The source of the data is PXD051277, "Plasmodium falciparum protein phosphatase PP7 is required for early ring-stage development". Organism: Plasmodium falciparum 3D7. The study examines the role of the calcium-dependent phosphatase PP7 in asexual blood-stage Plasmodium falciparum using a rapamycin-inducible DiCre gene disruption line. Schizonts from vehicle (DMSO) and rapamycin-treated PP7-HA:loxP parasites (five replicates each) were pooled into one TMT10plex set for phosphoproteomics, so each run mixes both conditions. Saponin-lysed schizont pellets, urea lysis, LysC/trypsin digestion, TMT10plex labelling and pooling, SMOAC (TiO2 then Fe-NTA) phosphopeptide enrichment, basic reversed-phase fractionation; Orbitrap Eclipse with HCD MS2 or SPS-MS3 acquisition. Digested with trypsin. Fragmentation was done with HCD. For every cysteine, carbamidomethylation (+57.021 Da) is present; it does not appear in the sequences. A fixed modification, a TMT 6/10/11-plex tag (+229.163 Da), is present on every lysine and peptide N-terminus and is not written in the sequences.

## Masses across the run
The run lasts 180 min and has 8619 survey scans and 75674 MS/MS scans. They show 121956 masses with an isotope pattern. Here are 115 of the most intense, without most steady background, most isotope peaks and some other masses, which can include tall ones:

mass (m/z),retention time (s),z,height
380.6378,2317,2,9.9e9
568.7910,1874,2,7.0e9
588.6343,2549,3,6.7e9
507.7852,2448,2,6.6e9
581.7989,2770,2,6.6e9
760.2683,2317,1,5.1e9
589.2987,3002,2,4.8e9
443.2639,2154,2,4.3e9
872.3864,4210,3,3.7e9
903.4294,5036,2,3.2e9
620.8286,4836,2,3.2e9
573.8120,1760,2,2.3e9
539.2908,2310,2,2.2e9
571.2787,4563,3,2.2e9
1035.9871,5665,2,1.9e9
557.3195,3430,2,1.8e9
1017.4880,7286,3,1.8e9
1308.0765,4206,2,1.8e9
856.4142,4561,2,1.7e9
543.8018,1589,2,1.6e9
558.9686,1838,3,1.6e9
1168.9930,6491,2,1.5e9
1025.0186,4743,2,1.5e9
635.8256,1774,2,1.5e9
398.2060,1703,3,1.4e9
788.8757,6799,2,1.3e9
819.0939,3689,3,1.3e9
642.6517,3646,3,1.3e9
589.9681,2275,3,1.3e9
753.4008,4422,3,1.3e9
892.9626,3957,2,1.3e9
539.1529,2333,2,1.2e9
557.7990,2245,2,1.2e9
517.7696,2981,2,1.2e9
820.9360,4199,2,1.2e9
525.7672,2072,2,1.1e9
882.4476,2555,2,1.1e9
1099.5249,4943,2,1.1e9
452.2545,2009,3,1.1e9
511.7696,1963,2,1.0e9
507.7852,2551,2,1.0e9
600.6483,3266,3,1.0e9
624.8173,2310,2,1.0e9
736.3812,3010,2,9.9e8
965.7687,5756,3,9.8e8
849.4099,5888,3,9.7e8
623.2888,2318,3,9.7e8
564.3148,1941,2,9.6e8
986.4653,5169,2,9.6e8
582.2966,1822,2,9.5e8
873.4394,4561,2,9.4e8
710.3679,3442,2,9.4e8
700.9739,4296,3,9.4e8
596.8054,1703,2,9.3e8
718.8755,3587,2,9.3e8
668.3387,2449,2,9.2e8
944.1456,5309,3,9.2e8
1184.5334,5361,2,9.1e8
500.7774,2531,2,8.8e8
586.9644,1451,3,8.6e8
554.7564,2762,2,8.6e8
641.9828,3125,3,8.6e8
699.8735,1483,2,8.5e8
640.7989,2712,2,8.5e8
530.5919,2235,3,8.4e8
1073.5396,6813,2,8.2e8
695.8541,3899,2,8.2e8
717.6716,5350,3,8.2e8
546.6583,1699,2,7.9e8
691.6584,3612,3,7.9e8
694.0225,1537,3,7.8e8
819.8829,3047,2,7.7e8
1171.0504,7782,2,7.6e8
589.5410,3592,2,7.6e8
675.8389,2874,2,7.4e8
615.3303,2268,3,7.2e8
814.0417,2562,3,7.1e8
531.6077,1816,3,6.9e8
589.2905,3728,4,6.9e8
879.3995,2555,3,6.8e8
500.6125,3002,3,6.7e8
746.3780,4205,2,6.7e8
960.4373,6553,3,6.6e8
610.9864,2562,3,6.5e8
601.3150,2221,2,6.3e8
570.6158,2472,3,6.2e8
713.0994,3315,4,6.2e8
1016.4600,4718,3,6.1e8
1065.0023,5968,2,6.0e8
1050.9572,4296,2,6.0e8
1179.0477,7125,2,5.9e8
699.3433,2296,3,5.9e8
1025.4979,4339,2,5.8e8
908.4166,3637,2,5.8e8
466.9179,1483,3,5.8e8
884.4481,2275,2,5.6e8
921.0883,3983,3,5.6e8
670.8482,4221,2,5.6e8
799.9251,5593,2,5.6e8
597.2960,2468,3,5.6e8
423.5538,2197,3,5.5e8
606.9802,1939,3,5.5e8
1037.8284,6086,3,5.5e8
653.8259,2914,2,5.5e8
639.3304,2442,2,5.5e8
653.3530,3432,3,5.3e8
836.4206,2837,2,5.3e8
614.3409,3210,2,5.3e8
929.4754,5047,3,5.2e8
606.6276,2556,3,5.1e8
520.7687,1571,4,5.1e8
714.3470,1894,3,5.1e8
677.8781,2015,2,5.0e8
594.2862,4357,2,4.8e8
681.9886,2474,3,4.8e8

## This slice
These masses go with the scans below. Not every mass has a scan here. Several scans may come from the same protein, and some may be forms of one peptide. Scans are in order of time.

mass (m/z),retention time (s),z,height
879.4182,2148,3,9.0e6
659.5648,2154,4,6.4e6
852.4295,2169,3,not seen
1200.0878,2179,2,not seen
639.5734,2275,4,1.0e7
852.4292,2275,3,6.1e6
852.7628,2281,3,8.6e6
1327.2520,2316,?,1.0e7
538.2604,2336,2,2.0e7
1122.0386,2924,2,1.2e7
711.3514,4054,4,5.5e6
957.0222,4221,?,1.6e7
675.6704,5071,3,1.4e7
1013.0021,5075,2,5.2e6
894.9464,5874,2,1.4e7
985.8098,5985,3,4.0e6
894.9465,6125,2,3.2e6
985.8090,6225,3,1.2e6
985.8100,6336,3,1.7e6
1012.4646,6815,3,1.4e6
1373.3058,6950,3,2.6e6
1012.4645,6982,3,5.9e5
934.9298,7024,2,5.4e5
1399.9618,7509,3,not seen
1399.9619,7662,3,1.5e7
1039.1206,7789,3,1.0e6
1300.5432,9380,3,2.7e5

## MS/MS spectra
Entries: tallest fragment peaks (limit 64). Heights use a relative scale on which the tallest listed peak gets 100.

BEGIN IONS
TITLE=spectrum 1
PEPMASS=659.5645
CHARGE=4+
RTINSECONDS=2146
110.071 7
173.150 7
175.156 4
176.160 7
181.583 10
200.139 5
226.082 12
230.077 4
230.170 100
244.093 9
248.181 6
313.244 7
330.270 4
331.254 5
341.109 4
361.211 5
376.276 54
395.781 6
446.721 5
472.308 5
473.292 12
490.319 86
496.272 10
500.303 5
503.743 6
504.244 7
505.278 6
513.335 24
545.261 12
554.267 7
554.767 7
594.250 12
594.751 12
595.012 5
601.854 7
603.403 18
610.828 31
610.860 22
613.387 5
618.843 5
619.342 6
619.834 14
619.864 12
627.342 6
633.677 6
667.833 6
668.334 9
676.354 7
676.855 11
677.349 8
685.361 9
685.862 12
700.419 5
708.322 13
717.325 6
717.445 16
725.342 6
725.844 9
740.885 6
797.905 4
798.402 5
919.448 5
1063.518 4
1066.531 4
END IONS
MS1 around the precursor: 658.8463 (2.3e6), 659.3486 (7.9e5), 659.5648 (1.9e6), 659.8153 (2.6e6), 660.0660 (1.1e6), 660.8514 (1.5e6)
Best candidate: RRS[Phospho]NS[Phospho]NTINDQNENINK
ID confidence: 98%
Protein: Dual 3',5'-cyclic-AMP and -GMP phosphodiesterase beta (PDEbeta, Q8I6Z7)
Ions assigned: 230.170 is intact tag; 376.276 is y1; 446.721 is b5-H3PO4^2; 472.308 is y2-H2O; 473.292 is y2-NH3; 490.319 is y2; 503.743 is b6-H3PO4^2; 504.244 is b6-H3PO4^2 M+1; 554.267 is b7-H3PO4^2; 554.767 is b7-H3PO4^2 M+1; 594.250 is b7-H2O^2; 594.751 is b7-NH3^2; 603.403 is y3; 667.833 is b9-H3PO4^2; 668.334 is b9-H3PO4^2 M+1; 700.419 is y4-NH3; 717.445 is y4; 725.342 is b10-H3PO4^2; 725.844 is b10-H3PO4^2 M+1

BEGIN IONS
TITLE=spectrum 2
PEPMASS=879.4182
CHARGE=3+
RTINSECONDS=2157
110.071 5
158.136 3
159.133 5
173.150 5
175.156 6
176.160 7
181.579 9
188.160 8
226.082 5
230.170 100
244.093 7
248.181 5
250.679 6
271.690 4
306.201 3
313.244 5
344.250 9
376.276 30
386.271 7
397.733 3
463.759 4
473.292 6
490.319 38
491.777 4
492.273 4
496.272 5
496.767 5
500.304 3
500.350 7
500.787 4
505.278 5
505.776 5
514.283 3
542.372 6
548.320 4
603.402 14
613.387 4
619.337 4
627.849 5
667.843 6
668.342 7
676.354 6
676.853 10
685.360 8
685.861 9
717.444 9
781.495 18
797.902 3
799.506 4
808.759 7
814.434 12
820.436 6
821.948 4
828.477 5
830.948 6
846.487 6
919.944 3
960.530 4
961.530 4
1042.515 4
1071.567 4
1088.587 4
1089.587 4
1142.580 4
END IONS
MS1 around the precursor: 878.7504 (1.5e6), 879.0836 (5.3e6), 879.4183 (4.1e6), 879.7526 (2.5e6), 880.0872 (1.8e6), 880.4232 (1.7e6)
Best candidate: RRS[Phospho]NSNT[Phospho]INDQNENINK picked at isotope +1
ID confidence: 80%
Lower-ranked matches: RRSNS[Phospho]NT[Phospho]INDQNENINK picked at isotope +1 (confidence 10%); RRS[Phospho]NS[Phospho]NTINDQNENINK picked at isotope +1 (confidence 5%)
Protein: Dual 3',5'-cyclic-AMP and -GMP phosphodiesterase beta (PDEbeta, Q8I6Z7)
Ions assigned, assuming the first: 230.170 is intact tag; 271.690 is b2^2; 306.201 is b3-H3PO4^2; 376.276 is y1; 386.271 is b1; 463.759 is b6-H3PO4^2; 473.292 is y2-NH3; 490.319 is y2; 542.372 is b2; 603.402 is y3; 717.444 is y4; 828.477 is y5-H2O; 846.487 is y5; 960.530 is y6; 961.530 is y6 M+1; 1071.567 is y7-NH3; 1088.587 is y7; 1089.587 is y7 M+1

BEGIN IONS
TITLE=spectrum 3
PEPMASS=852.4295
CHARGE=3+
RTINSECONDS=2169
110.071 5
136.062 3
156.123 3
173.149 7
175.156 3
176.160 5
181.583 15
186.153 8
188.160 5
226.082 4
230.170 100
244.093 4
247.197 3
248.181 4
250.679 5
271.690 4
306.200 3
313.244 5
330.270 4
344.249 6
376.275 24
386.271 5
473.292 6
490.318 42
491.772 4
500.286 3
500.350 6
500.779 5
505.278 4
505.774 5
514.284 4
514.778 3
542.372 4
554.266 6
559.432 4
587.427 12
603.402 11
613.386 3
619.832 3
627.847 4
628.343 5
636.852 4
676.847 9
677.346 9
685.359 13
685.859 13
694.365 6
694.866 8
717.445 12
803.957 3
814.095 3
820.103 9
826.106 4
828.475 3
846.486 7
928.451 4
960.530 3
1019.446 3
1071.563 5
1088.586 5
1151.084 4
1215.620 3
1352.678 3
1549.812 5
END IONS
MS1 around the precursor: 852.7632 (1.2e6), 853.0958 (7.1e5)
Against scan 1, the neutral mass is about 79.96 Da lighter. Shared peaks include scan 1's y1, y2, y3 and y4.
Best candidate: RRS[Phospho]NSNTINDQNENINK
ID confidence: 50%
Lower-ranked matches: RRSNSNT[Phospho]INDQNENINK (confidence 35%); RRSNS[Phospho]NTINDQNENINK (confidence 15%)
Protein: Dual 3',5'-cyclic-AMP and -GMP phosphodiesterase beta (PDEbeta, Q8I6Z7)
Ions assigned, assuming the first: 230.170 is intact tag; 271.690 is b2^2; 306.200 is b3-H3PO4^2; 376.275 is y1; 386.271 is b1; 473.292 is y2-NH3; 490.318 is y2; 514.284 is b7-H3PO4^2; 542.372 is b2; 554.266 is b7-H2O^2; 603.402 is y3; 627.847 is b9-H3PO4^2; 685.359 is b10-H3PO4^2; 685.859 is b10-H3PO4^2 M+1; 717.445 is y4; 828.475 is y5-H2O; 846.486 is y5; 960.530 is y6; 1071.563 is y7-NH3; 1088.586 is y7

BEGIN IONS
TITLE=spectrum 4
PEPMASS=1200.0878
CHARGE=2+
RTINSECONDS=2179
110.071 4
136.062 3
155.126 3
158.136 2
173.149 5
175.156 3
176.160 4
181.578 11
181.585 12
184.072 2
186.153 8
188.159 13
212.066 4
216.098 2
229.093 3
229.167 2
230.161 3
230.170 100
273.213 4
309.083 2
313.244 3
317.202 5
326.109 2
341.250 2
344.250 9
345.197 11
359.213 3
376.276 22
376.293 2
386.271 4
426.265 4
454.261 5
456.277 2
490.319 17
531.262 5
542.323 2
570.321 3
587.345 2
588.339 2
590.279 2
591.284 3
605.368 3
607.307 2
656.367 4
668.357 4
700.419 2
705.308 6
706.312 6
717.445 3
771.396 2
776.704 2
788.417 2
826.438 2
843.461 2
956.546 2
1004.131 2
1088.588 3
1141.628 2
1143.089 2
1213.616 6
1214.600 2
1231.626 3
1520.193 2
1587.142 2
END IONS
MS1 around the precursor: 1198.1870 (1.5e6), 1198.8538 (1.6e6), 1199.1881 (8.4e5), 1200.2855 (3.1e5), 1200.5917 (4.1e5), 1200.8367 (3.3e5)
Compared with scan 1, the neutral mass is about 236.07 Da lighter. Shared peaks include scan 1's y1, y2 and y4.
Best candidate: RSNSNT[Phospho]INDQNENINK
ID confidence: 85%
Lower-ranked matches: anything else (confidence 15%)
Protein: Dual 3',5'-cyclic-AMP and -GMP phosphodiesterase beta (PDEbeta, Q8I6Z7)
Ions assigned: 230.170 is intact tag; 376.276 is y1; 386.271 is b1; 456.277 is b2-NH3; 490.319 is y2; 570.321 is b3-NH3; 587.345 is b3; 607.307 is b9-H3PO4^2; 656.367 is b4-H2O; 700.419 is y4-NH3; 717.445 is y4; 771.396 is b5-NH3; 788.417 is b5; 1088.588 is y7; 1213.616 is b9-H3PO4

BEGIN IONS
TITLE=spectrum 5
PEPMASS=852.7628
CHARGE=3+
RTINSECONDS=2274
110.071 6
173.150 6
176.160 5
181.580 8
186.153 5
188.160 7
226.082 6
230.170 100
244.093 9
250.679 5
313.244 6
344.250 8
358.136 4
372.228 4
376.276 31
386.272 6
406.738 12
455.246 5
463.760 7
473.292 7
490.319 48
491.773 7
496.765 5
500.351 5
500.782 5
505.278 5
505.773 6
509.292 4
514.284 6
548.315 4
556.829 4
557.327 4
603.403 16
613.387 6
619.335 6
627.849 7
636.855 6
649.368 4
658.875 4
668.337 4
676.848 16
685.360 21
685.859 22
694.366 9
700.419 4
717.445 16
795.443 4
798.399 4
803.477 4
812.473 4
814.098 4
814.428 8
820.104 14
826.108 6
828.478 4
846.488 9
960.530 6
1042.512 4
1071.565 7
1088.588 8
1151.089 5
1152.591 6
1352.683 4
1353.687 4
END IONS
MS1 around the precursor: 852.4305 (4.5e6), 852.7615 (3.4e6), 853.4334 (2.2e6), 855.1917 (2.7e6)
Best candidate: RRSNS[Phospho]NTINDQNENINK picked at isotope +1
ID confidence: 95%
Protein: Dual 3',5'-cyclic-AMP and -GMP phosphodiesterase beta (PDEbeta, Q8I6Z7)
Ions assigned: 230.170 is intact tag; 244.093 is DQ internal; 358.136 is NDQ internal; 372.228 is b4^2; 376.276 is y1; 386.272 is b1; 406.738 is b5-H3PO4^2; 463.760 is b6-H3PO4^2; 473.292 is y2-NH3; 490.319 is y2; 514.284 is b7-H3PO4^2; 603.403 is y3; 627.849 is b9-H3PO4^2; 685.360 is b10-H3PO4^2; 685.859 is b10-H3PO4^2 M+1; 700.419 is y4-NH3; 717.445 is y4; 812.473 is b5-H3PO4; 828.478 is y5-H2O; 846.488 is y5; 960.530 is y6; 1071.565 is y7-NH3; 1088.588 is y7

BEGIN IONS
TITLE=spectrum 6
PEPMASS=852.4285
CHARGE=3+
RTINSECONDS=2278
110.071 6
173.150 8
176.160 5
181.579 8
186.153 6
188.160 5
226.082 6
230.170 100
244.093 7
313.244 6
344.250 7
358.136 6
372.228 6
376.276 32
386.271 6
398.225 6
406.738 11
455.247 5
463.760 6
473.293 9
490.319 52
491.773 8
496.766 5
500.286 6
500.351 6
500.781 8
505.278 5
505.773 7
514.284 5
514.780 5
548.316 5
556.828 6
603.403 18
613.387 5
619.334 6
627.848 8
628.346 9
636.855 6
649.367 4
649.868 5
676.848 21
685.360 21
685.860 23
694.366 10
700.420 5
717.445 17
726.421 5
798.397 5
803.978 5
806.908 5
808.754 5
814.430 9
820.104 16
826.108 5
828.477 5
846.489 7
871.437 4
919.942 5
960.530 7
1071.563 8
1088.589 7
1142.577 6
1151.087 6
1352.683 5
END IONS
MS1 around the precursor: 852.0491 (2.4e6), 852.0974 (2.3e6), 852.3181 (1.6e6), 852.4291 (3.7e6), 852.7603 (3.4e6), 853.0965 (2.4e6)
Against scan 1, the neutral mass is about 79.97 Da lighter. The peaks in common include scan 1's y1, y2, y3 and y4.
Best candidate: RRSNS[Phospho]NTINDQNENINK
ID confidence: 98%
Protein: Dual 3',5'-cyclic-AMP and -GMP phosphodiesterase beta (PDEbeta, Q8I6Z7)
Ions assigned: 230.170 is intact tag; 244.093 is DQ internal; 358.136 is NDQ internal; 372.228 is b4^2; 376.276 is y1; 386.271 is b1; 406.738 is b5-H3PO4^2; 463.760 is b6-H3PO4^2; 473.293 is y2-NH3; 490.319 is y2; 514.284 is b7-H3PO4^2; 514.780 is b7-H3PO4^2 M+1; 603.403 is y3; 627.848 is b9-H3PO4^2; 628.346 is b9-H3PO4^2 M+1; 685.360 is b10-H3PO4^2; 685.860 is b10-H3PO4^2 M+1; 700.420 is y4-NH3; 717.445 is y4; 726.421 is b4-NH3; 828.477 is y5-H2O; 846.489 is y5; 960.530 is y6; 1071.563 is y7-NH3; 1088.589 is y7

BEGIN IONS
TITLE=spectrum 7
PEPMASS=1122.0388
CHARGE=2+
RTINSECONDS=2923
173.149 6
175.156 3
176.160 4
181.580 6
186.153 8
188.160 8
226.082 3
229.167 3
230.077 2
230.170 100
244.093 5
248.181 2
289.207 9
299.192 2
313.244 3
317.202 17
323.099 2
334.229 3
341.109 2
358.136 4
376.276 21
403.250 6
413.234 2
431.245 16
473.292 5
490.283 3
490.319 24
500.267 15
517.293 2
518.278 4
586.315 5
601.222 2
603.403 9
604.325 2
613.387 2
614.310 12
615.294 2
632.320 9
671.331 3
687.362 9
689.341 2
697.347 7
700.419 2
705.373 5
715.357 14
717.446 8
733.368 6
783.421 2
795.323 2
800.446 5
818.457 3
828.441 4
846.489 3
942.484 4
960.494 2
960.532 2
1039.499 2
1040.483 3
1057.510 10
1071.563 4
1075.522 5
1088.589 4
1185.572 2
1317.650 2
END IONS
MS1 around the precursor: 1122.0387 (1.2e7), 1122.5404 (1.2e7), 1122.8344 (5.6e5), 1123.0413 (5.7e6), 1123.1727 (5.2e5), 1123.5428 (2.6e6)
Compared with scan 4, the neutral mass is about 156.10 Da lighter. Recurring here: scan 4's y1, y2, y4 and y7. Shifted by that mass: that scan's b3 to 431.245 (b2 here), b5 to 632.320 (b4 here).
Best candidate: SNSNT[Phospho]INDQNENINK
ID confidence: 98%
Protein: Dual 3',5'-cyclic-AMP and -GMP phosphodiesterase beta (PDEbeta, Q8I6Z7)
Ions assigned: 230.077 is ND internal; 230.170 is intact tag; 244.093 is DQ internal; 289.207 is a1; 317.202 is b1; 358.136 is NDQ internal; 376.276 is y1; 403.250 is a2; 413.234 is b2-H2O; 431.245 is b2; 473.292 is y2-NH3; 490.283 is a3; 490.319 is y2; 500.267 is b3-H2O; 518.278 is b3; 603.403 is y3; 604.325 is a4; 614.310 is b4-H2O; 615.294 is b4-NH3; 632.320 is b4; 700.419 is y4-NH3; 715.357 is b5-H3PO4; 717.446 is y4; 795.323 is b5-H2O; 828.441 is b6-H3PO4; 846.489 is y5; 942.484 is b7-H3PO4; 960.532 is y6; 1057.510 is b8-H3PO4; 1071.563 is y7-NH3; 1088.589 is y7; 1185.572 is b9-H3PO4; 1317.650 is y9

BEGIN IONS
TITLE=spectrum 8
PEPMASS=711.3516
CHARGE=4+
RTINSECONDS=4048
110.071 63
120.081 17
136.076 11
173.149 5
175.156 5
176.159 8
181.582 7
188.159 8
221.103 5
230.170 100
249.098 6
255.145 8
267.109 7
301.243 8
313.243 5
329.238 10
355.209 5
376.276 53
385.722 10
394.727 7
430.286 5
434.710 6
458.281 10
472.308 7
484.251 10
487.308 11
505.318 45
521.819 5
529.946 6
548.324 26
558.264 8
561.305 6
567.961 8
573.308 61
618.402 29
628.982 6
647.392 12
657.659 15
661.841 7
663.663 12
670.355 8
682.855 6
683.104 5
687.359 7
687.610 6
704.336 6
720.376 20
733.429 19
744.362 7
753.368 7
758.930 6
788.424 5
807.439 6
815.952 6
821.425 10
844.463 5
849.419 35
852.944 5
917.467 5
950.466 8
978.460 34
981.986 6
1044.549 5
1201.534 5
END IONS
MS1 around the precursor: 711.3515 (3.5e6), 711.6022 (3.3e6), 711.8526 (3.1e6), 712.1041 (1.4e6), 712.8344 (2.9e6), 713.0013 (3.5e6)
Best candidate: VEDFEEHNKNS[Phospho]NQDIEK
ID confidence: 99%
Protein: Dual 3',5'-cyclic-AMP and -GMP phosphodiesterase beta (PDEbeta, Q8I6Z7)
Ions assigned: 110.071 is immonium H; 120.081 is immonium F; 230.170 is intact tag; 249.098 is EH-H2O internal; 267.109 is EH internal; 301.243 is a1; 329.238 is b1; 376.276 is y1; 430.286 is a2; 458.281 is b2; 472.308 is NK internal; 487.308 is y2-H2O; 505.318 is y2; 558.264 is b7^2; 573.308 is b3; 618.402 is y3; 720.376 is b4; 733.429 is y4; 821.425 is a5; 844.463 is y5-NH3; 849.419 is b5; 950.466 is a6; 978.460 is b6; 1044.549 is y7-H3PO4

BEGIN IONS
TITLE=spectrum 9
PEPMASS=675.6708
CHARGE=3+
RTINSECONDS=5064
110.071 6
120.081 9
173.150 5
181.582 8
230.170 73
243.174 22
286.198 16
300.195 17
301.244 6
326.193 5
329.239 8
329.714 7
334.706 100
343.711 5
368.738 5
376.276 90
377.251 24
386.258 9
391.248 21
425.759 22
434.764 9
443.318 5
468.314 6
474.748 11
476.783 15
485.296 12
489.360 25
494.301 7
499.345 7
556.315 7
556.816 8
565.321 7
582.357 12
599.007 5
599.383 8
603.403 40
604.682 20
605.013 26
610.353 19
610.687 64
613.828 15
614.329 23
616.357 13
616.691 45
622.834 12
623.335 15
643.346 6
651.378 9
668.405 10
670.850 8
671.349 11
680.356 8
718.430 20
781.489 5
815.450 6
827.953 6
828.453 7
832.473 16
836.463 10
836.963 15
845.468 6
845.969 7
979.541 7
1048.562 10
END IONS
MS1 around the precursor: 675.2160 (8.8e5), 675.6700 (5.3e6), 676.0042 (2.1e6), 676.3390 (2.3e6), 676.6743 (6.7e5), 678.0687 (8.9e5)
Best candidate: VRNS[Phospho]IS[Phospho]FNDNIK
ID confidence: 99%
Protein: Dual 3',5'-cyclic-AMP and -GMP phosphodiesterase beta (PDEbeta, Q8I6Z7)
Ions assigned: 120.081 is immonium F; 230.170 is intact tag; 243.174 is b2^2; 300.195 is b3^2; 301.244 is a1; 329.239 is b1; 334.706 is b4-H3PO4^2; 376.276 is y1; 391.248 is b5-H3PO4^2; 468.314 is b2-NH3; 474.748 is b6-H3PO4^2; 489.360 is y2; 582.357 is b3-NH3; 599.383 is b3; 603.403 is y3; 668.405 is b4-H3PO4; 718.430 is y4; 781.489 is b5-H3PO4; 815.450 is y5-NH3; 832.473 is y5; 979.541 is y6; 1048.562 is y7-H3PO4

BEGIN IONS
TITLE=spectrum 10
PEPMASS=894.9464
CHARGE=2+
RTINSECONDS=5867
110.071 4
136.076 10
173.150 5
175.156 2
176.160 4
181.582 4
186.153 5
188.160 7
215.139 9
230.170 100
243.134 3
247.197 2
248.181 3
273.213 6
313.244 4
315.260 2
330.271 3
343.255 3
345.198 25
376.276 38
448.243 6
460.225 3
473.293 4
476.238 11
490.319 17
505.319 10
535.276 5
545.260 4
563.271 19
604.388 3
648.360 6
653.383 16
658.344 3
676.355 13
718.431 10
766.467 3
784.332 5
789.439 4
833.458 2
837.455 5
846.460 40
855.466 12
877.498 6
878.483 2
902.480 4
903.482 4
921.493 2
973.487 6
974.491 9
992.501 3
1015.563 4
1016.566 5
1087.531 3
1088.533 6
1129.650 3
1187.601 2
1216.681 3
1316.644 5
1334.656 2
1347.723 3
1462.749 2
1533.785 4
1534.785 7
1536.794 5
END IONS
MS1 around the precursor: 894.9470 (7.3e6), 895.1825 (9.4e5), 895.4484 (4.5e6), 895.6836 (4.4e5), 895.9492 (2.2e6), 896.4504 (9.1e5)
Best candidate: DMSLIS[Phospho]DNVEK
ID confidence: 99%
Protein: Dual 3',5'-cyclic-AMP and -GMP phosphodiesterase beta (PDEbeta, Q8I6Z7)
Ions assigned: 230.170 is intact tag; 345.198 is b1; 376.276 is y1; 448.243 is a2; 476.238 is b2; 505.319 is y2; 535.276 is a3; 545.260 is b3-H2O; 563.271 is b3; 604.388 is y3; 648.360 is a4; 658.344 is b4-H2O; 676.355 is b4; 718.431 is y4; 789.439 is b5; 833.458 is y5; 902.480 is y6-H3PO4; 903.482 is y6-H3PO4 M+1; 973.487 is b7-H3PO4; 1015.563 is y7-H3PO4; 1087.531 is b8-H3PO4

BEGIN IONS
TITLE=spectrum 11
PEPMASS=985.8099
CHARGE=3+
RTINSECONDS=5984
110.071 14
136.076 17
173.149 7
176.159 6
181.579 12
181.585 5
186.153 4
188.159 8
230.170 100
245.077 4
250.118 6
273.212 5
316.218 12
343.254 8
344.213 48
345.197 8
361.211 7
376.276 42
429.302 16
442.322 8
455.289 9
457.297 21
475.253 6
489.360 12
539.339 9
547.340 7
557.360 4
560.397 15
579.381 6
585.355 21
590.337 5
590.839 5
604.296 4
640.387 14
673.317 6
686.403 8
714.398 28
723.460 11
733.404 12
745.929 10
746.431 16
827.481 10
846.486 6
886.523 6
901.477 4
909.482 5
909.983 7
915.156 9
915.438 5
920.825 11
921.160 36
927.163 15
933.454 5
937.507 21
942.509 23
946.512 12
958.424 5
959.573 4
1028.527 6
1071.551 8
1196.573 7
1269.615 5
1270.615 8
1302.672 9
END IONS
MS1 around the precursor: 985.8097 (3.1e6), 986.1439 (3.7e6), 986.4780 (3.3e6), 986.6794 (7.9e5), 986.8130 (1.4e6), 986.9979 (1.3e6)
Best candidate: NIQEIDEES[Phospho]PLTS[Phospho]NSLRTYK
ID confidence: 55%
Lower-ranked matches: NIQEIDEES[Phospho]PLTSNS[Phospho]LRTYK (confidence 35%); NIQEIDEES[Phospho]PLT[Phospho]SNSLRTYK (confidence 5%)
Protein: Dual 3',5'-cyclic-AMP and -GMP phosphodiesterase beta (PDEbeta, Q8I6Z7)
Ions assigned, assuming the first: 136.076 is immonium Y; 230.170 is intact tag; 316.218 is a1; 344.213 is b1; 376.276 is y1; 429.302 is a2; 455.289 is y5^2; 457.297 is b2; 539.339 is y2; 557.360 is a3; 585.355 is b3; 590.337 is y8-H3PO4^2; 590.839 is y8-H3PO4^2 M+1; 640.387 is y3; 686.403 is a4; 714.398 is b4; 745.929 is y11-H3PO4^2; 746.431 is y11-H3PO4^2 M+1; 827.481 is b5; 942.509 is b6; 1071.551 is b7; 1269.615 is b9-H3PO4; 1270.615 is b9-H3PO4 M+1

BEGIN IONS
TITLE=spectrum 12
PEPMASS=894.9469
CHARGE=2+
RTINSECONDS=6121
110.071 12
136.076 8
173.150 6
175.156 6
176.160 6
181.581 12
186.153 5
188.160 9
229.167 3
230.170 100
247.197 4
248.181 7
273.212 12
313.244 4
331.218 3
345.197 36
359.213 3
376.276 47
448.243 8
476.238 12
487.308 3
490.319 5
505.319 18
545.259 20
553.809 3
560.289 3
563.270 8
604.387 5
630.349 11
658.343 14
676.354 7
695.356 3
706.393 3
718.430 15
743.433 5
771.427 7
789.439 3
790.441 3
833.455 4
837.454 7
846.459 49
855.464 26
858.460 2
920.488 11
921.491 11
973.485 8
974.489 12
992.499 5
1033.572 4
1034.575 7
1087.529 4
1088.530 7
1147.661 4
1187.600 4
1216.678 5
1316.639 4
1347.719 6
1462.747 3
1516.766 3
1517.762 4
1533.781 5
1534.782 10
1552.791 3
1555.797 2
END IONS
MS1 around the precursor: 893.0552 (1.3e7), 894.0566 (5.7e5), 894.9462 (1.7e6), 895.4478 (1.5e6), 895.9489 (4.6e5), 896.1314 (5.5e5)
The same precursor as scan 10, but 4 min later. A modification may sit on another residue here, which would move the fragments between the two sites. Recurring here: that scan's b1, b2, y1, y2, y3, y4 and y5.
Best candidate: DMS[Phospho]LISDNVEK
ID confidence: 85%
Lower-ranked matches: DMSLIS[Phospho]DNVEK (confidence 15%)
Protein: Dual 3',5'-cyclic-AMP and -GMP phosphodiesterase beta (PDEbeta, Q8I6Z7)
Ions assigned, assuming the first: 230.170 is intact tag; 345.197 is b1; 376.276 is y1; 448.243 is a2; 476.238 is b2; 487.308 is y2-H2O; 505.319 is y2; 545.259 is b3-H3PO4; 604.387 is y3; 658.343 is b4-H3PO4; 718.430 is y4; 771.427 is b5-H3PO4; 833.455 is y5; 858.460 is b6-H3PO4; 920.488 is y6; 921.491 is y6 M+1; 973.485 is b7-H3PO4; 1033.572 is y7; 1087.529 is b8-H3PO4

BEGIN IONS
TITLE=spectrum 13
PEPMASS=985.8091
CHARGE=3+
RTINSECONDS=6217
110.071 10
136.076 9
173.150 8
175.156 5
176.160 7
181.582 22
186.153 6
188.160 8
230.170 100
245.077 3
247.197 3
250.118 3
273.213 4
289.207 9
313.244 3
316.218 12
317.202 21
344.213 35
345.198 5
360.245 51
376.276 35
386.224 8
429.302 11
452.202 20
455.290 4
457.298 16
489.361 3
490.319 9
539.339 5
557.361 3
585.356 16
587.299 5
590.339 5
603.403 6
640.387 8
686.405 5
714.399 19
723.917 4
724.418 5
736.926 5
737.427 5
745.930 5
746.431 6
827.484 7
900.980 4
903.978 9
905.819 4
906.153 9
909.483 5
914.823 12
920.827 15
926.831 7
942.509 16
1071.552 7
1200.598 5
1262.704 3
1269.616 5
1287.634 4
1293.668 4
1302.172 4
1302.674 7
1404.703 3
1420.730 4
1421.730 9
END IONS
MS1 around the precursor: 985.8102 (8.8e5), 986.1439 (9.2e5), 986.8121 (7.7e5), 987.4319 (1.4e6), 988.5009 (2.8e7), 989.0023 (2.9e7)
Best candidate: NIQEIDEES[Phospho]PLTS[Phospho]NSLRTYK
ID confidence: 45%
Lower-ranked matches: NIQEIDEES[Phospho]PLTSNS[Phospho]LRTYK (confidence 35%); NIQEIDEES[Phospho]PLT[Phospho]SNSLRTYK (confidence 5%)
Protein: Dual 3',5'-cyclic-AMP and -GMP phosphodiesterase beta (PDEbeta, Q8I6Z7)
Ions assigned, assuming the first: 136.076 is immonium Y; 230.170 is intact tag; 316.218 is a1; 344.213 is b1; 376.276 is y1; 429.302 is a2; 455.290 is y5^2; 457.298 is b2; 539.339 is y2; 557.361 is a3; 585.356 is b3; 590.339 is y8-H3PO4^2; 640.387 is y3; 686.405 is a4; 714.399 is b4; 745.930 is y11-H3PO4^2; 746.431 is y11-H3PO4^2 M+1; 827.484 is b5; 942.509 is b6; 1071.552 is b7; 1200.598 is b8; 1269.616 is b9-H3PO4

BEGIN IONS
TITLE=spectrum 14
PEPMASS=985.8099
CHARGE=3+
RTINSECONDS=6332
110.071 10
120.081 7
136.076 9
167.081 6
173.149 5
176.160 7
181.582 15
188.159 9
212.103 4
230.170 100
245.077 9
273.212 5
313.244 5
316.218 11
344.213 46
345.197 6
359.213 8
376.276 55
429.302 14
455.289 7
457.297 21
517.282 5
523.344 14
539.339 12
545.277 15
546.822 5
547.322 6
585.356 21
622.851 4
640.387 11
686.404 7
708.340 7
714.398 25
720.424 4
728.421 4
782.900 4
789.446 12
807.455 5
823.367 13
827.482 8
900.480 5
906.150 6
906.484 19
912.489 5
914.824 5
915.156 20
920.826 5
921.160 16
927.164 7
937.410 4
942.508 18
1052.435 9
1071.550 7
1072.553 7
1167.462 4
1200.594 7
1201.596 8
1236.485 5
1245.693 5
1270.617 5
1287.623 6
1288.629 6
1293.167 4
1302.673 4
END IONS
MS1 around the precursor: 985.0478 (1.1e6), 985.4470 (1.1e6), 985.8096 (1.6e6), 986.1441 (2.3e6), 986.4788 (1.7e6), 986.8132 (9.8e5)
Best candidate: NIQEIDEESPLTS[Phospho]NS[Phospho]LRTYK
ID confidence: 60%
Lower-ranked matches: NIQEIDEESPLT[Phospho]SNS[Phospho]LRTYK (confidence 25%); anything else (confidence 15%)
Protein: Dual 3',5'-cyclic-AMP and -GMP phosphodiesterase beta (PDEbeta, Q8I6Z7)
Ions assigned, assuming the first: 136.076 is immonium Y; 230.170 is intact tag; 316.218 is a1; 344.213 is b1; 376.276 is y1; 429.302 is a2; 455.289 is y5^2; 457.297 is b2; 539.339 is y2; 546.822 is y7-H3PO4^2; 547.322 is y7-H3PO4^2 M+1; 585.356 is b3; 640.387 is y3; 686.404 is a4; 714.398 is b4; 827.482 is b5; 942.508 is b6; 1071.550 is b7; 1072.553 is b7 M+1; 1200.594 is b8; 1201.596 is b8 M+1; 1287.623 is b9; 1288.629 is b9 M+1

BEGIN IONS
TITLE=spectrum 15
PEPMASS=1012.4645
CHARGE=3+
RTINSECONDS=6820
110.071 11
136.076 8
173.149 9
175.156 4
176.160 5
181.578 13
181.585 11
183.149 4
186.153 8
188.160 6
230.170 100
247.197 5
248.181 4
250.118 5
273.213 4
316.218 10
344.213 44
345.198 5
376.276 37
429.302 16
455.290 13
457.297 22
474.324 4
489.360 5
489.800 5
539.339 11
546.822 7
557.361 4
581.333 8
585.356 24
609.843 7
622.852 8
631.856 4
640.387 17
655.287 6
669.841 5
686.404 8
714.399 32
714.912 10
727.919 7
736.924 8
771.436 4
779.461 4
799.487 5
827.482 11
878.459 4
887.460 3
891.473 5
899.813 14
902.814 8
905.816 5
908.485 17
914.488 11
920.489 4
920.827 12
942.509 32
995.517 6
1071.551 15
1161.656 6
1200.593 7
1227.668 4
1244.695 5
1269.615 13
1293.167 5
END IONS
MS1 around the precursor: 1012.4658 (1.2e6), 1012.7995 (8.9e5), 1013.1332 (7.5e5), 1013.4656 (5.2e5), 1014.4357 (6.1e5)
Best candidate: NIQEIDEES[Phospho]PLTS[Phospho]NS[Phospho]LRTYK
ID confidence: 50%
Lower-ranked matches: NIQEIDEES[Phospho]PLT[Phospho]SNS[Phospho]LRTYK (confidence 35%); NIQEIDEESPLT[Phospho]S[Phospho]NS[Phospho]LRTYK (confidence 10%)
Protein: Dual 3',5'-cyclic-AMP and -GMP phosphodiesterase beta (PDEbeta, Q8I6Z7)
Ions assigned, assuming the first: 136.076 is immonium Y; 230.170 is intact tag; 316.218 is a1; 344.213 is b1; 376.276 is y1; 429.302 is a2; 455.290 is y5^2; 457.297 is b2; 489.800 is y6-H3PO4^2; 539.339 is y2; 546.822 is y7-H3PO4^2; 557.361 is a3; 585.356 is b3; 640.387 is y3; 686.404 is a4; 714.399 is b4; 779.461 is y4-NH3; 799.487 is a5; 827.482 is b5; 942.509 is b6; 1071.551 is b7; 1200.593 is b8; 1269.615 is b9-H3PO4

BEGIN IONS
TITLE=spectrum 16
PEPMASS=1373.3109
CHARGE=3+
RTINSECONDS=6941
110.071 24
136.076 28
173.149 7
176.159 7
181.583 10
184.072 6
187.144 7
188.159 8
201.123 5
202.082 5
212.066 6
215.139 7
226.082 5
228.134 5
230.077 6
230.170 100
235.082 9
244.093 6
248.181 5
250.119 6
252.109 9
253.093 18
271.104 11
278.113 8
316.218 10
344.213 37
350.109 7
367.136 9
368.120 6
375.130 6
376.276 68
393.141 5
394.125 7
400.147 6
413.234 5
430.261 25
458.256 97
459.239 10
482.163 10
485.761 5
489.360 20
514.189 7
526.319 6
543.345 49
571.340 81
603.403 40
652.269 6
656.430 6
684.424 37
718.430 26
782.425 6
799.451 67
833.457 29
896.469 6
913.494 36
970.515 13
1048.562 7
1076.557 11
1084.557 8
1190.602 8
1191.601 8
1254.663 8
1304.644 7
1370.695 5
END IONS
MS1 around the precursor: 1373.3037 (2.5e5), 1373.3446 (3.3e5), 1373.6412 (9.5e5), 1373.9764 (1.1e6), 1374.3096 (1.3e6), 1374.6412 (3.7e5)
Best candidate: NNIIDNYNNYDDINS[Phospho]SNEITIDGLNHDDNIK
ID confidence: 30%
Lower-ranked matches: NNIIDNYNNYDDINSS[Phospho]NEITIDGLNHDDNIK (confidence 30%); NNIIDNYNNYDDINSSNEIT[Phospho]IDGLNHDDNIK (confidence 20%); NNIIDNYNNY[Phospho]DDINSSNEITIDGLNHDDNIK (confidence 15%)
Protein: Dual 3',5'-cyclic-AMP and -GMP phosphodiesterase beta (PDEbeta, Q8I6Z7)
Ions assigned, assuming the first: 110.071 is immonium H; 136.076 is immonium Y; 184.072 is SN-H2O internal; 187.144 is IT-CO internal; 202.082 is SN internal; 215.139 is IT internal; 226.082 is NE-H2O internal; 228.134 is NI internal; 230.077 is DN internal; 230.170 is intact tag; 244.093 is NE internal; 250.119 is NY-CO internal; 252.109 is NH internal; 253.093 is HD internal; 278.113 is NY internal; 316.218 is a1; 344.213 is b1; 367.136 is NHD internal; 368.120 is HDD internal; 376.276 is y1; 393.141 is DNY internal; 394.125 is YDD internal; 430.261 is a2; 458.256 is b2; 482.163 is INS[Phospho]S internal; 485.761 is y6^2; 489.360 is y2; 543.345 is a3; 571.340 is b3; 603.403 is y3; 656.430 is a4; 684.424 is b4; 718.430 is y4; 782.425 is b5-NH3; 799.451 is b5; 833.457 is y5; 896.469 is b6-NH3; 913.494 is b6; 970.515 is y6; 1048.562 is a7; 1076.557 is b7; 1084.557 is y7; 1190.602 is b8; 1191.601 is b8 M+1; 1254.663 is y9; 1304.644 is b9

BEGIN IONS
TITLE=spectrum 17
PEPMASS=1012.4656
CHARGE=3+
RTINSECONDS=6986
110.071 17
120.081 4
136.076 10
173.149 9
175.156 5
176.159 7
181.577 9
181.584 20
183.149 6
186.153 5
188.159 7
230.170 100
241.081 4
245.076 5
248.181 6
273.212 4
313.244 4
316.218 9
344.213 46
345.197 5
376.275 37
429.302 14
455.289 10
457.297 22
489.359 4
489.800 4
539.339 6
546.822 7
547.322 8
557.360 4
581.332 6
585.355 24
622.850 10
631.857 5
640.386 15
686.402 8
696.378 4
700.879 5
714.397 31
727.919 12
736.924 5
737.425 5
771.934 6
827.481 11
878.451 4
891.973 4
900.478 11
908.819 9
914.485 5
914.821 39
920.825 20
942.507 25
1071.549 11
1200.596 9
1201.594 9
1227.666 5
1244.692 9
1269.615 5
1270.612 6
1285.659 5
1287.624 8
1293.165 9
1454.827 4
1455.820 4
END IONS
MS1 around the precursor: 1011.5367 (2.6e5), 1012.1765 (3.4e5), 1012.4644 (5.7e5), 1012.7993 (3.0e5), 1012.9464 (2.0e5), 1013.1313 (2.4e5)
Best candidate: NIQEIDEESPLT[Phospho]S[Phospho]NS[Phospho]LRTYK
ID confidence: 70%
Lower-ranked matches: NIQEIDEES[Phospho]PLTS[Phospho]NS[Phospho]LRTYK (confidence 15%); NIQEIDEES[Phospho]PLT[Phospho]SNS[Phospho]LRTYK (confidence 10%)
Protein: Dual 3',5'-cyclic-AMP and -GMP phosphodiesterase beta (PDEbeta, Q8I6Z7)
Ions assigned, assuming the first: 136.076 is immonium Y; 230.170 is intact tag; 245.076 is DE internal; 316.218 is a1; 344.213 is b1; 376.275 is y1; 429.302 is a2; 455.289 is y5^2; 457.297 is b2; 489.800 is y6-H3PO4^2; 539.339 is y2; 546.822 is y7-H3PO4^2; 547.322 is y7-H3PO4^2 M+1; 557.360 is a3; 585.355 is b3; 640.386 is y3; 686.402 is a4; 714.397 is b4; 827.481 is b5; 942.507 is b6; 1071.549 is b7; 1200.596 is b8; 1201.594 is b8 M+1; 1269.615 is b9-H2O; 1270.612 is b9-H2O M+1; 1287.624 is b9

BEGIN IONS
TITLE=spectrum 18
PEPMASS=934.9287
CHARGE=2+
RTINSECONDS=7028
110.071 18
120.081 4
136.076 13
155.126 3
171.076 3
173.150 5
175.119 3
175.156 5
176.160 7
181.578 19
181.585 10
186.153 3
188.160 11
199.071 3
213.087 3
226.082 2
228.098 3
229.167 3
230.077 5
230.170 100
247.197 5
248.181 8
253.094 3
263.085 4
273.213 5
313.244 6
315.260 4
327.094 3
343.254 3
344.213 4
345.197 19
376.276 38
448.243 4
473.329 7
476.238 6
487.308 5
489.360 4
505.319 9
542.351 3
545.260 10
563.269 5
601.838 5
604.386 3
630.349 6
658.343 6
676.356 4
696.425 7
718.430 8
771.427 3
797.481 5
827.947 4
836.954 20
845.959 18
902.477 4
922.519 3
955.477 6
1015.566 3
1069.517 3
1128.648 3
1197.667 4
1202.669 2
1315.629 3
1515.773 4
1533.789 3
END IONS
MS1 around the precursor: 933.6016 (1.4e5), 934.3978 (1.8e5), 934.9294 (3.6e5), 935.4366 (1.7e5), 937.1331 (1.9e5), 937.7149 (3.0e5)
Against scan 12, this peptide measures about 79.96 Da heavier. Recurring here: that scan's b1, b2, y1, y2, y3 and y4.
Best candidate: DMS[Phospho]LIS[Phospho]DNVEK
ID confidence: 99%
Protein: Dual 3',5'-cyclic-AMP and -GMP phosphodiesterase beta (PDEbeta, Q8I6Z7)
Ions assigned: 230.170 is intact tag; 345.197 is b1; 376.276 is y1; 448.243 is a2; 476.238 is b2; 487.308 is y2-H2O; 505.319 is y2; 545.260 is b3-H3PO4; 604.386 is y3; 658.343 is b4-H3PO4; 718.430 is y4; 771.427 is b5-H3PO4; 902.477 is y6-H3PO4; 1015.566 is y7-H3PO4; 1128.648 is y8-H3PO4

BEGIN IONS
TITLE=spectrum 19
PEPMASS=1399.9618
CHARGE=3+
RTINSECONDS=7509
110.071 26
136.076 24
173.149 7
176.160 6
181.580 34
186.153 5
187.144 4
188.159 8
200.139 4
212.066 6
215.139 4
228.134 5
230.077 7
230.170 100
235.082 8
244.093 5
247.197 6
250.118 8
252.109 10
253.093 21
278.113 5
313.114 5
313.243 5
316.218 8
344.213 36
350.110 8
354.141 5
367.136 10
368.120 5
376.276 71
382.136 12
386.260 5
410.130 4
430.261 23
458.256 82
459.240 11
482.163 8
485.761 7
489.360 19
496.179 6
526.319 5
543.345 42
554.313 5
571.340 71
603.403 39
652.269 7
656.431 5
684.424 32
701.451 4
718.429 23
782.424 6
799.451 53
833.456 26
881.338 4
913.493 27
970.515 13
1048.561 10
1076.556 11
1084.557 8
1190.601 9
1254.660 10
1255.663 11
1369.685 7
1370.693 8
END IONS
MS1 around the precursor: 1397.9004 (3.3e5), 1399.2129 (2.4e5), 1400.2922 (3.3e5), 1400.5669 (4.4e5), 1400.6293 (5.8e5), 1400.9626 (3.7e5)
Best candidate: NNIIDNYNNYDDINS[Phospho]S[Phospho]NEITIDGLNHDDNIK
ID confidence: 25%
Lower-ranked matches: NNIIDNYNNY[Phospho]DDINS[Phospho]SNEITIDGLNHDDNIK (confidence 20%); NNIIDNYNNY[Phospho]DDINSS[Phospho]NEITIDGLNHDDNIK (confidence 15%); NNIIDNYNNYDDINS[Phospho]SNEIT[Phospho]IDGLNHDDNIK (confidence 15%); anything else (confidence 25%)
Protein: Dual 3',5'-cyclic-AMP and -GMP phosphodiesterase beta (PDEbeta, Q8I6Z7), if the peptide is right
Ions assigned, assuming the first: 110.071 is immonium H; 136.076 is immonium Y; 187.144 is IT-CO internal; 200.139 is NI-CO internal; 215.139 is IT internal; 228.134 is NI internal; 230.077 is DN internal; 230.170 is intact tag; 244.093 is NE internal; 250.118 is NY-CO internal; 252.109 is NH internal; 253.093 is HD internal; 278.113 is NY internal; 316.218 is a1; 344.213 is b1; 367.136 is NHD internal; 368.120 is HDD internal; 376.276 is y1; 430.261 is a2; 458.256 is b2; 482.163 is NHDD internal; 485.761 is y6^2; 489.360 is y2; 543.345 is a3; 554.313 is b3-NH3; 571.340 is b3; 603.403 is y3; 656.431 is a4; 684.424 is b4; 718.429 is y4; 782.424 is b5-NH3; 799.451 is b5; 833.456 is y5; 913.493 is b6; 970.515 is y6; 1048.561 is a7; 1076.556 is b7; 1084.557 is y7; 1190.601 is b8; 1254.660 is y9; 1255.663 is y9 M+1; 1369.685 is y10; 1370.693 is y10 M+1

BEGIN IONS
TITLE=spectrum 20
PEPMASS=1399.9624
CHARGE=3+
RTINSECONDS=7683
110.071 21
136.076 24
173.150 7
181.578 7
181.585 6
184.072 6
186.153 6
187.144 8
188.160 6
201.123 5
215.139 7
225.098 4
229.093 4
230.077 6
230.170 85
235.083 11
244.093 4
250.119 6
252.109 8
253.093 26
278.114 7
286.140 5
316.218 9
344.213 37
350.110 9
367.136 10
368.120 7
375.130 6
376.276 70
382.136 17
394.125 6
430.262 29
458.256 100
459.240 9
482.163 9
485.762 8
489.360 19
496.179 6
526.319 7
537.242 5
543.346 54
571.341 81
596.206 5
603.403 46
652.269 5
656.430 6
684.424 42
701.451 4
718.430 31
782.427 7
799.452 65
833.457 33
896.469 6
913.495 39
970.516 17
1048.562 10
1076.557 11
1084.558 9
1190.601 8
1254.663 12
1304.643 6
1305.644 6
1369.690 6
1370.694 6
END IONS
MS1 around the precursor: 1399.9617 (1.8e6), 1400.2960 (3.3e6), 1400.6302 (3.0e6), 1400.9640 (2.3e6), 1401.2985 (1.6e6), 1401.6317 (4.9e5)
Best candidate: NNIIDNYNNYDDINS[Phospho]S[Phospho]NEITIDGLNHDDNIK
ID confidence: 30%
Lower-ranked matches: NNIIDNYNNYDDINS[Phospho]SNEIT[Phospho]IDGLNHDDNIK (confidence 15%); NNIIDNYNNY[Phospho]DDINS[Phospho]SNEITIDGLNHDDNIK (confidence 15%); NNIIDNYNNYDDINSS[Phospho]NEIT[Phospho]IDGLNHDDNIK (confidence 15%); anything else (confidence 25%)
Protein: Dual 3',5'-cyclic-AMP and -GMP phosphodiesterase beta (PDEbeta, Q8I6Z7), if the peptide is right
Ions assigned, assuming the first: 110.071 is immonium H; 136.076 is immonium Y; 187.144 is IT-CO internal; 215.139 is IT internal; 225.098 is HD-CO internal; 229.093 is NN internal; 230.077 is DN internal; 230.170 is intact tag; 244.093 is NE internal; 250.119 is NY-CO internal; 252.109 is NH internal; 253.093 is HD internal; 278.114 is NY internal; 286.140 is IDG internal; 316.218 is a1; 344.213 is b1; 367.136 is NHD internal; 368.120 is HDD internal; 376.276 is y1; 394.125 is YDD internal; 430.262 is a2; 458.256 is b2; 482.163 is NHDD internal; 485.762 is y6^2; 489.360 is y2; 543.346 is a3; 571.341 is b3; 603.403 is y3; 656.430 is a4; 684.424 is b4; 718.430 is y4; 782.427 is b5-NH3; 799.452 is b5; 833.457 is y5; 896.469 is b6-NH3; 913.495 is b6; 970.516 is y6; 1048.562 is a7; 1076.557 is b7; 1084.558 is y7; 1190.601 is b8; 1254.663 is y9; 1304.643 is b9; 1305.644 is b9 M+1; 1369.690 is y10; 1370.694 is y10 M+1

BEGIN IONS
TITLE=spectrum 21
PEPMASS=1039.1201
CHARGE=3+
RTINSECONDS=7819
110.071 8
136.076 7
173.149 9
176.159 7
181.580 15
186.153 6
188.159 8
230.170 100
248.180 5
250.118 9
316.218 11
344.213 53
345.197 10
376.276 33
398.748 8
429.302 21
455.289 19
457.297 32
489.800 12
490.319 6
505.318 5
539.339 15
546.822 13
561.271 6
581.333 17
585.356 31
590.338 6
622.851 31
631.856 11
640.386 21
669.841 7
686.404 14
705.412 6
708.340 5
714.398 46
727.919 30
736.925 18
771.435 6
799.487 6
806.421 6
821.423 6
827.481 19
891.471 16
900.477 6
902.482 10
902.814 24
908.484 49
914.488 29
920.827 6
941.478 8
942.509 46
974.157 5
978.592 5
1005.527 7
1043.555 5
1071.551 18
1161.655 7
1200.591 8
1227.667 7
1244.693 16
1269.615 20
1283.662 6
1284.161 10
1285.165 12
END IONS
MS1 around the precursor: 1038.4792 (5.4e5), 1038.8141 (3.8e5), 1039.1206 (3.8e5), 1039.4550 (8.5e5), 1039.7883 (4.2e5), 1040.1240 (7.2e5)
Best candidate: NIQEIDEES[Phospho]PLT[Phospho]S[Phospho]NS[Phospho]LRTYK
ID confidence: 95%
Protein: Dual 3',5'-cyclic-AMP and -GMP phosphodiesterase beta (PDEbeta, Q8I6Z7)
Ions assigned: 136.076 is immonium Y; 230.170 is intact tag; 316.218 is a1; 344.213 is b1; 376.276 is y1; 398.748 is y4^2; 429.302 is a2; 455.289 is y5^2; 457.297 is b2; 489.800 is y6-H3PO4^2; 539.339 is y2; 546.822 is y7-H3PO4^2; 585.356 is b3; 640.386 is y3; 686.404 is a4; 714.398 is b4; 799.487 is a5; 827.481 is b5; 942.509 is b6; 978.592 is y6-H3PO4; 1043.555 is a7; 1071.551 is b7; 1200.591 is b8; 1269.615 is b9-H3PO4

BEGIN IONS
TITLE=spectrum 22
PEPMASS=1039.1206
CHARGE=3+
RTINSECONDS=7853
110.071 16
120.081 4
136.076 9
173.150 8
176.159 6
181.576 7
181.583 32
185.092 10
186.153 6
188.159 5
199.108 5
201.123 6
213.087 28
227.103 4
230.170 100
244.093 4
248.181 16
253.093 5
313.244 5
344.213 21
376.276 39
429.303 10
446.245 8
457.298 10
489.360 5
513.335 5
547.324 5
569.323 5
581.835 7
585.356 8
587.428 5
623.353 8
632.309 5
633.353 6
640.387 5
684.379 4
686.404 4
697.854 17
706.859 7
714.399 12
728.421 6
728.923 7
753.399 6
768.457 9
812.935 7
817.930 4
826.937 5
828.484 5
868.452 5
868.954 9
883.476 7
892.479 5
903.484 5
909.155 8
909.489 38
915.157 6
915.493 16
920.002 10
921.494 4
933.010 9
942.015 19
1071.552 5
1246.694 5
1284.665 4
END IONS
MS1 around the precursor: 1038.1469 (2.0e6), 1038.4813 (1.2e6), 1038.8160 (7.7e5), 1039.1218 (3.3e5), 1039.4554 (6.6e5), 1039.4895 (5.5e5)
Best candidate: NIQEIDEES[Phospho]PLT[Phospho]S[Phospho]NS[Phospho]LRTYK
ID confidence: 40%
Lower-ranked matches: anything else (confidence 60%)
Protein: Dual 3',5'-cyclic-AMP and -GMP phosphodiesterase beta (PDEbeta, Q8I6Z7), if the peptide is right
Ions assigned: 136.076 is immonium Y; 230.170 is intact tag; 344.213 is b1; 376.276 is y1; 429.303 is a2; 457.298 is b2; 585.356 is b3; 640.387 is y3; 686.404 is a4; 714.399 is b4; 1071.552 is b7

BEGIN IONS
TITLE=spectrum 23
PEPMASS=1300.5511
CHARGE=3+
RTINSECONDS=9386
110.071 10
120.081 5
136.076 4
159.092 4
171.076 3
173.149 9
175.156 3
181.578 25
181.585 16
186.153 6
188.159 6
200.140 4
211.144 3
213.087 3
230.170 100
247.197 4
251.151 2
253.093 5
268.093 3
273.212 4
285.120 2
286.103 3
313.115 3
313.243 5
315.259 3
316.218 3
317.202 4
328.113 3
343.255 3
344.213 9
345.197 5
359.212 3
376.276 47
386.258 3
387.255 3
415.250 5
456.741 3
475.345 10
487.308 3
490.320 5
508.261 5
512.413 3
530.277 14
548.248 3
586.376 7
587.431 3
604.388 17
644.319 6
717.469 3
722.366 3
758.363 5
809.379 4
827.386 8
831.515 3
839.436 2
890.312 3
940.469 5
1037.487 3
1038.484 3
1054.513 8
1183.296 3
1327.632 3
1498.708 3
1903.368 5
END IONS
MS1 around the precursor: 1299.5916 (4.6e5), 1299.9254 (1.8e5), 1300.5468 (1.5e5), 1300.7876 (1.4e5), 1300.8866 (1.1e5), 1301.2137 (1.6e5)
Best candidate: NADNNS[Phospho]LNWSTSNINTECNS[Phospho]EFS[Phospho]NIEVK
ID confidence: 20%
Lower-ranked matches: NADNNS[Phospho]LNWSTS[Phospho]NINTECNSEFS[Phospho]NIEVK (confidence 15%); NADNNS[Phospho]LNWSTSNINT[Phospho]ECNSEFS[Phospho]NIEVK (confidence 10%); NADNNS[Phospho]LNWST[Phospho]SNINTECNSEFS[Phospho]NIEVK (confidence 10%); anything else (confidence 45%)
Protein: Dual 3',5'-cyclic-AMP and -GMP phosphodiesterase beta (PDEbeta, Q8I6Z7), if the peptide is right
Ions assigned, assuming the first: 120.081 is immonium F; 159.092 is immonium W; 230.170 is intact tag; 316.218 is a1; 344.213 is b1; 376.276 is y1; 387.255 is a2; 415.250 is b2; 475.345 is y2; 530.277 is b3; 586.376 is y3-H2O; 604.388 is y3; 644.319 is b4; 717.469 is y4; 758.363 is b5; 827.386 is b6-H3PO4; 831.515 is y5; 940.469 is b7-H3PO4; 1054.513 is b8-H3PO4; 1327.632 is b10-H3PO4

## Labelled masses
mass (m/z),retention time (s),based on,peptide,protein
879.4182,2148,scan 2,RRS[Phospho]NSNT[Phospho]INDQNENINK picked at isotope +1 (site uncertain),PDEbeta
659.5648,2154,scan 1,RRS[Phospho]NS[Phospho]NTINDQNENINK,PDEbeta
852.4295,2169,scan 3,RRS[Phospho]NSNTINDQNENINK (site uncertain),PDEbeta
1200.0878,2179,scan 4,RSNSNT[Phospho]INDQNENINK,PDEbeta
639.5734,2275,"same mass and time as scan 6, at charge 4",RRSNS[Phospho]NTINDQNENINK,PDEbeta
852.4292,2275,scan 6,RRSNS[Phospho]NTINDQNENINK,PDEbeta
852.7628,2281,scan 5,RRSNS[Phospho]NTINDQNENINK picked at isotope +1,PDEbeta
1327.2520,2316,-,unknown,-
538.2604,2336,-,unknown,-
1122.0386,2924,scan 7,SNSNT[Phospho]INDQNENINK,PDEbeta
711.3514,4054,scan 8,VEDFEEHNKNS[Phospho]NQDIEK,PDEbeta
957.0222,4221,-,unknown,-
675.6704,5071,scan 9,VRNS[Phospho]IS[Phospho]FNDNIK,PDEbeta
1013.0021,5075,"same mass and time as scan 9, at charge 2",VRNS[Phospho]IS[Phospho]FNDNIK,PDEbeta
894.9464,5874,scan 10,DMSLIS[Phospho]DNVEK,PDEbeta
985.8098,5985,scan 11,NIQEIDEES[Phospho]PLTS[Phospho]NSLRTYK (site uncertain),PDEbeta
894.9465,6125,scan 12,DMS[Phospho]LISDNVEK (site uncertain),PDEbeta
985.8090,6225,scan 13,NIQEIDEES[Phospho]PLTS[Phospho]NSLRTYK (site uncertain),PDEbeta
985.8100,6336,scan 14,NIQEIDEESPLTS[Phospho]NS[Phospho]LRTYK (site uncertain),PDEbeta
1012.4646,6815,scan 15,NIQEIDEES[Phospho]PLTS[Phospho]NS[Phospho]LRTYK (site uncertain),PDEbeta
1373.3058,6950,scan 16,NNIIDNYNNYDDINS[Phospho]SNEITIDGLNHDDNIK (site uncertain),PDEbeta
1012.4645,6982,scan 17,NIQEIDEESPLT[Phospho]S[Phospho]NS[Phospho]LRTYK (site uncertain),PDEbeta
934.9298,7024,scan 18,DMS[Phospho]LIS[Phospho]DNVEK,PDEbeta
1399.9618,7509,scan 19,NNIIDNYNNYDDINS[Phospho]S[Phospho]NEITIDGLNHDDNIK (only a guess),"PDEbeta, if the peptide is right"
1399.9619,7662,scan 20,NNIIDNYNNYDDINS[Phospho]S[Phospho]NEITIDGLNHDDNIK (only a guess),"PDEbeta, if the peptide is right"
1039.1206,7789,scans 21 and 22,NIQEIDEES[Phospho]PLT[Phospho]S[Phospho]NS[Phospho]LRTYK,PDEbeta
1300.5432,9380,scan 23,NADNNS[Phospho]LNWSTSNINTECNS[Phospho]EFS[Phospho]NIEVK (only a guess),"PDEbeta, if the peptide is right"

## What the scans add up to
- Scans 1, 2, 3, 4, 5, 6, 7, 8, 9, 10, 11, 12, 13, 14, 15, 16, 17, 18 and 21: 8 peptides of Dual 3',5'-cyclic-AMP and -GMP phosphodiesterase beta (PDEbeta, Q8I6Z7). These scans cover residues 4-20, 26-42, 85-95, 133-152, 240-251 and 261-291 of its 1139 residues. Scans 19, 20, 22 and 23 may belong here too.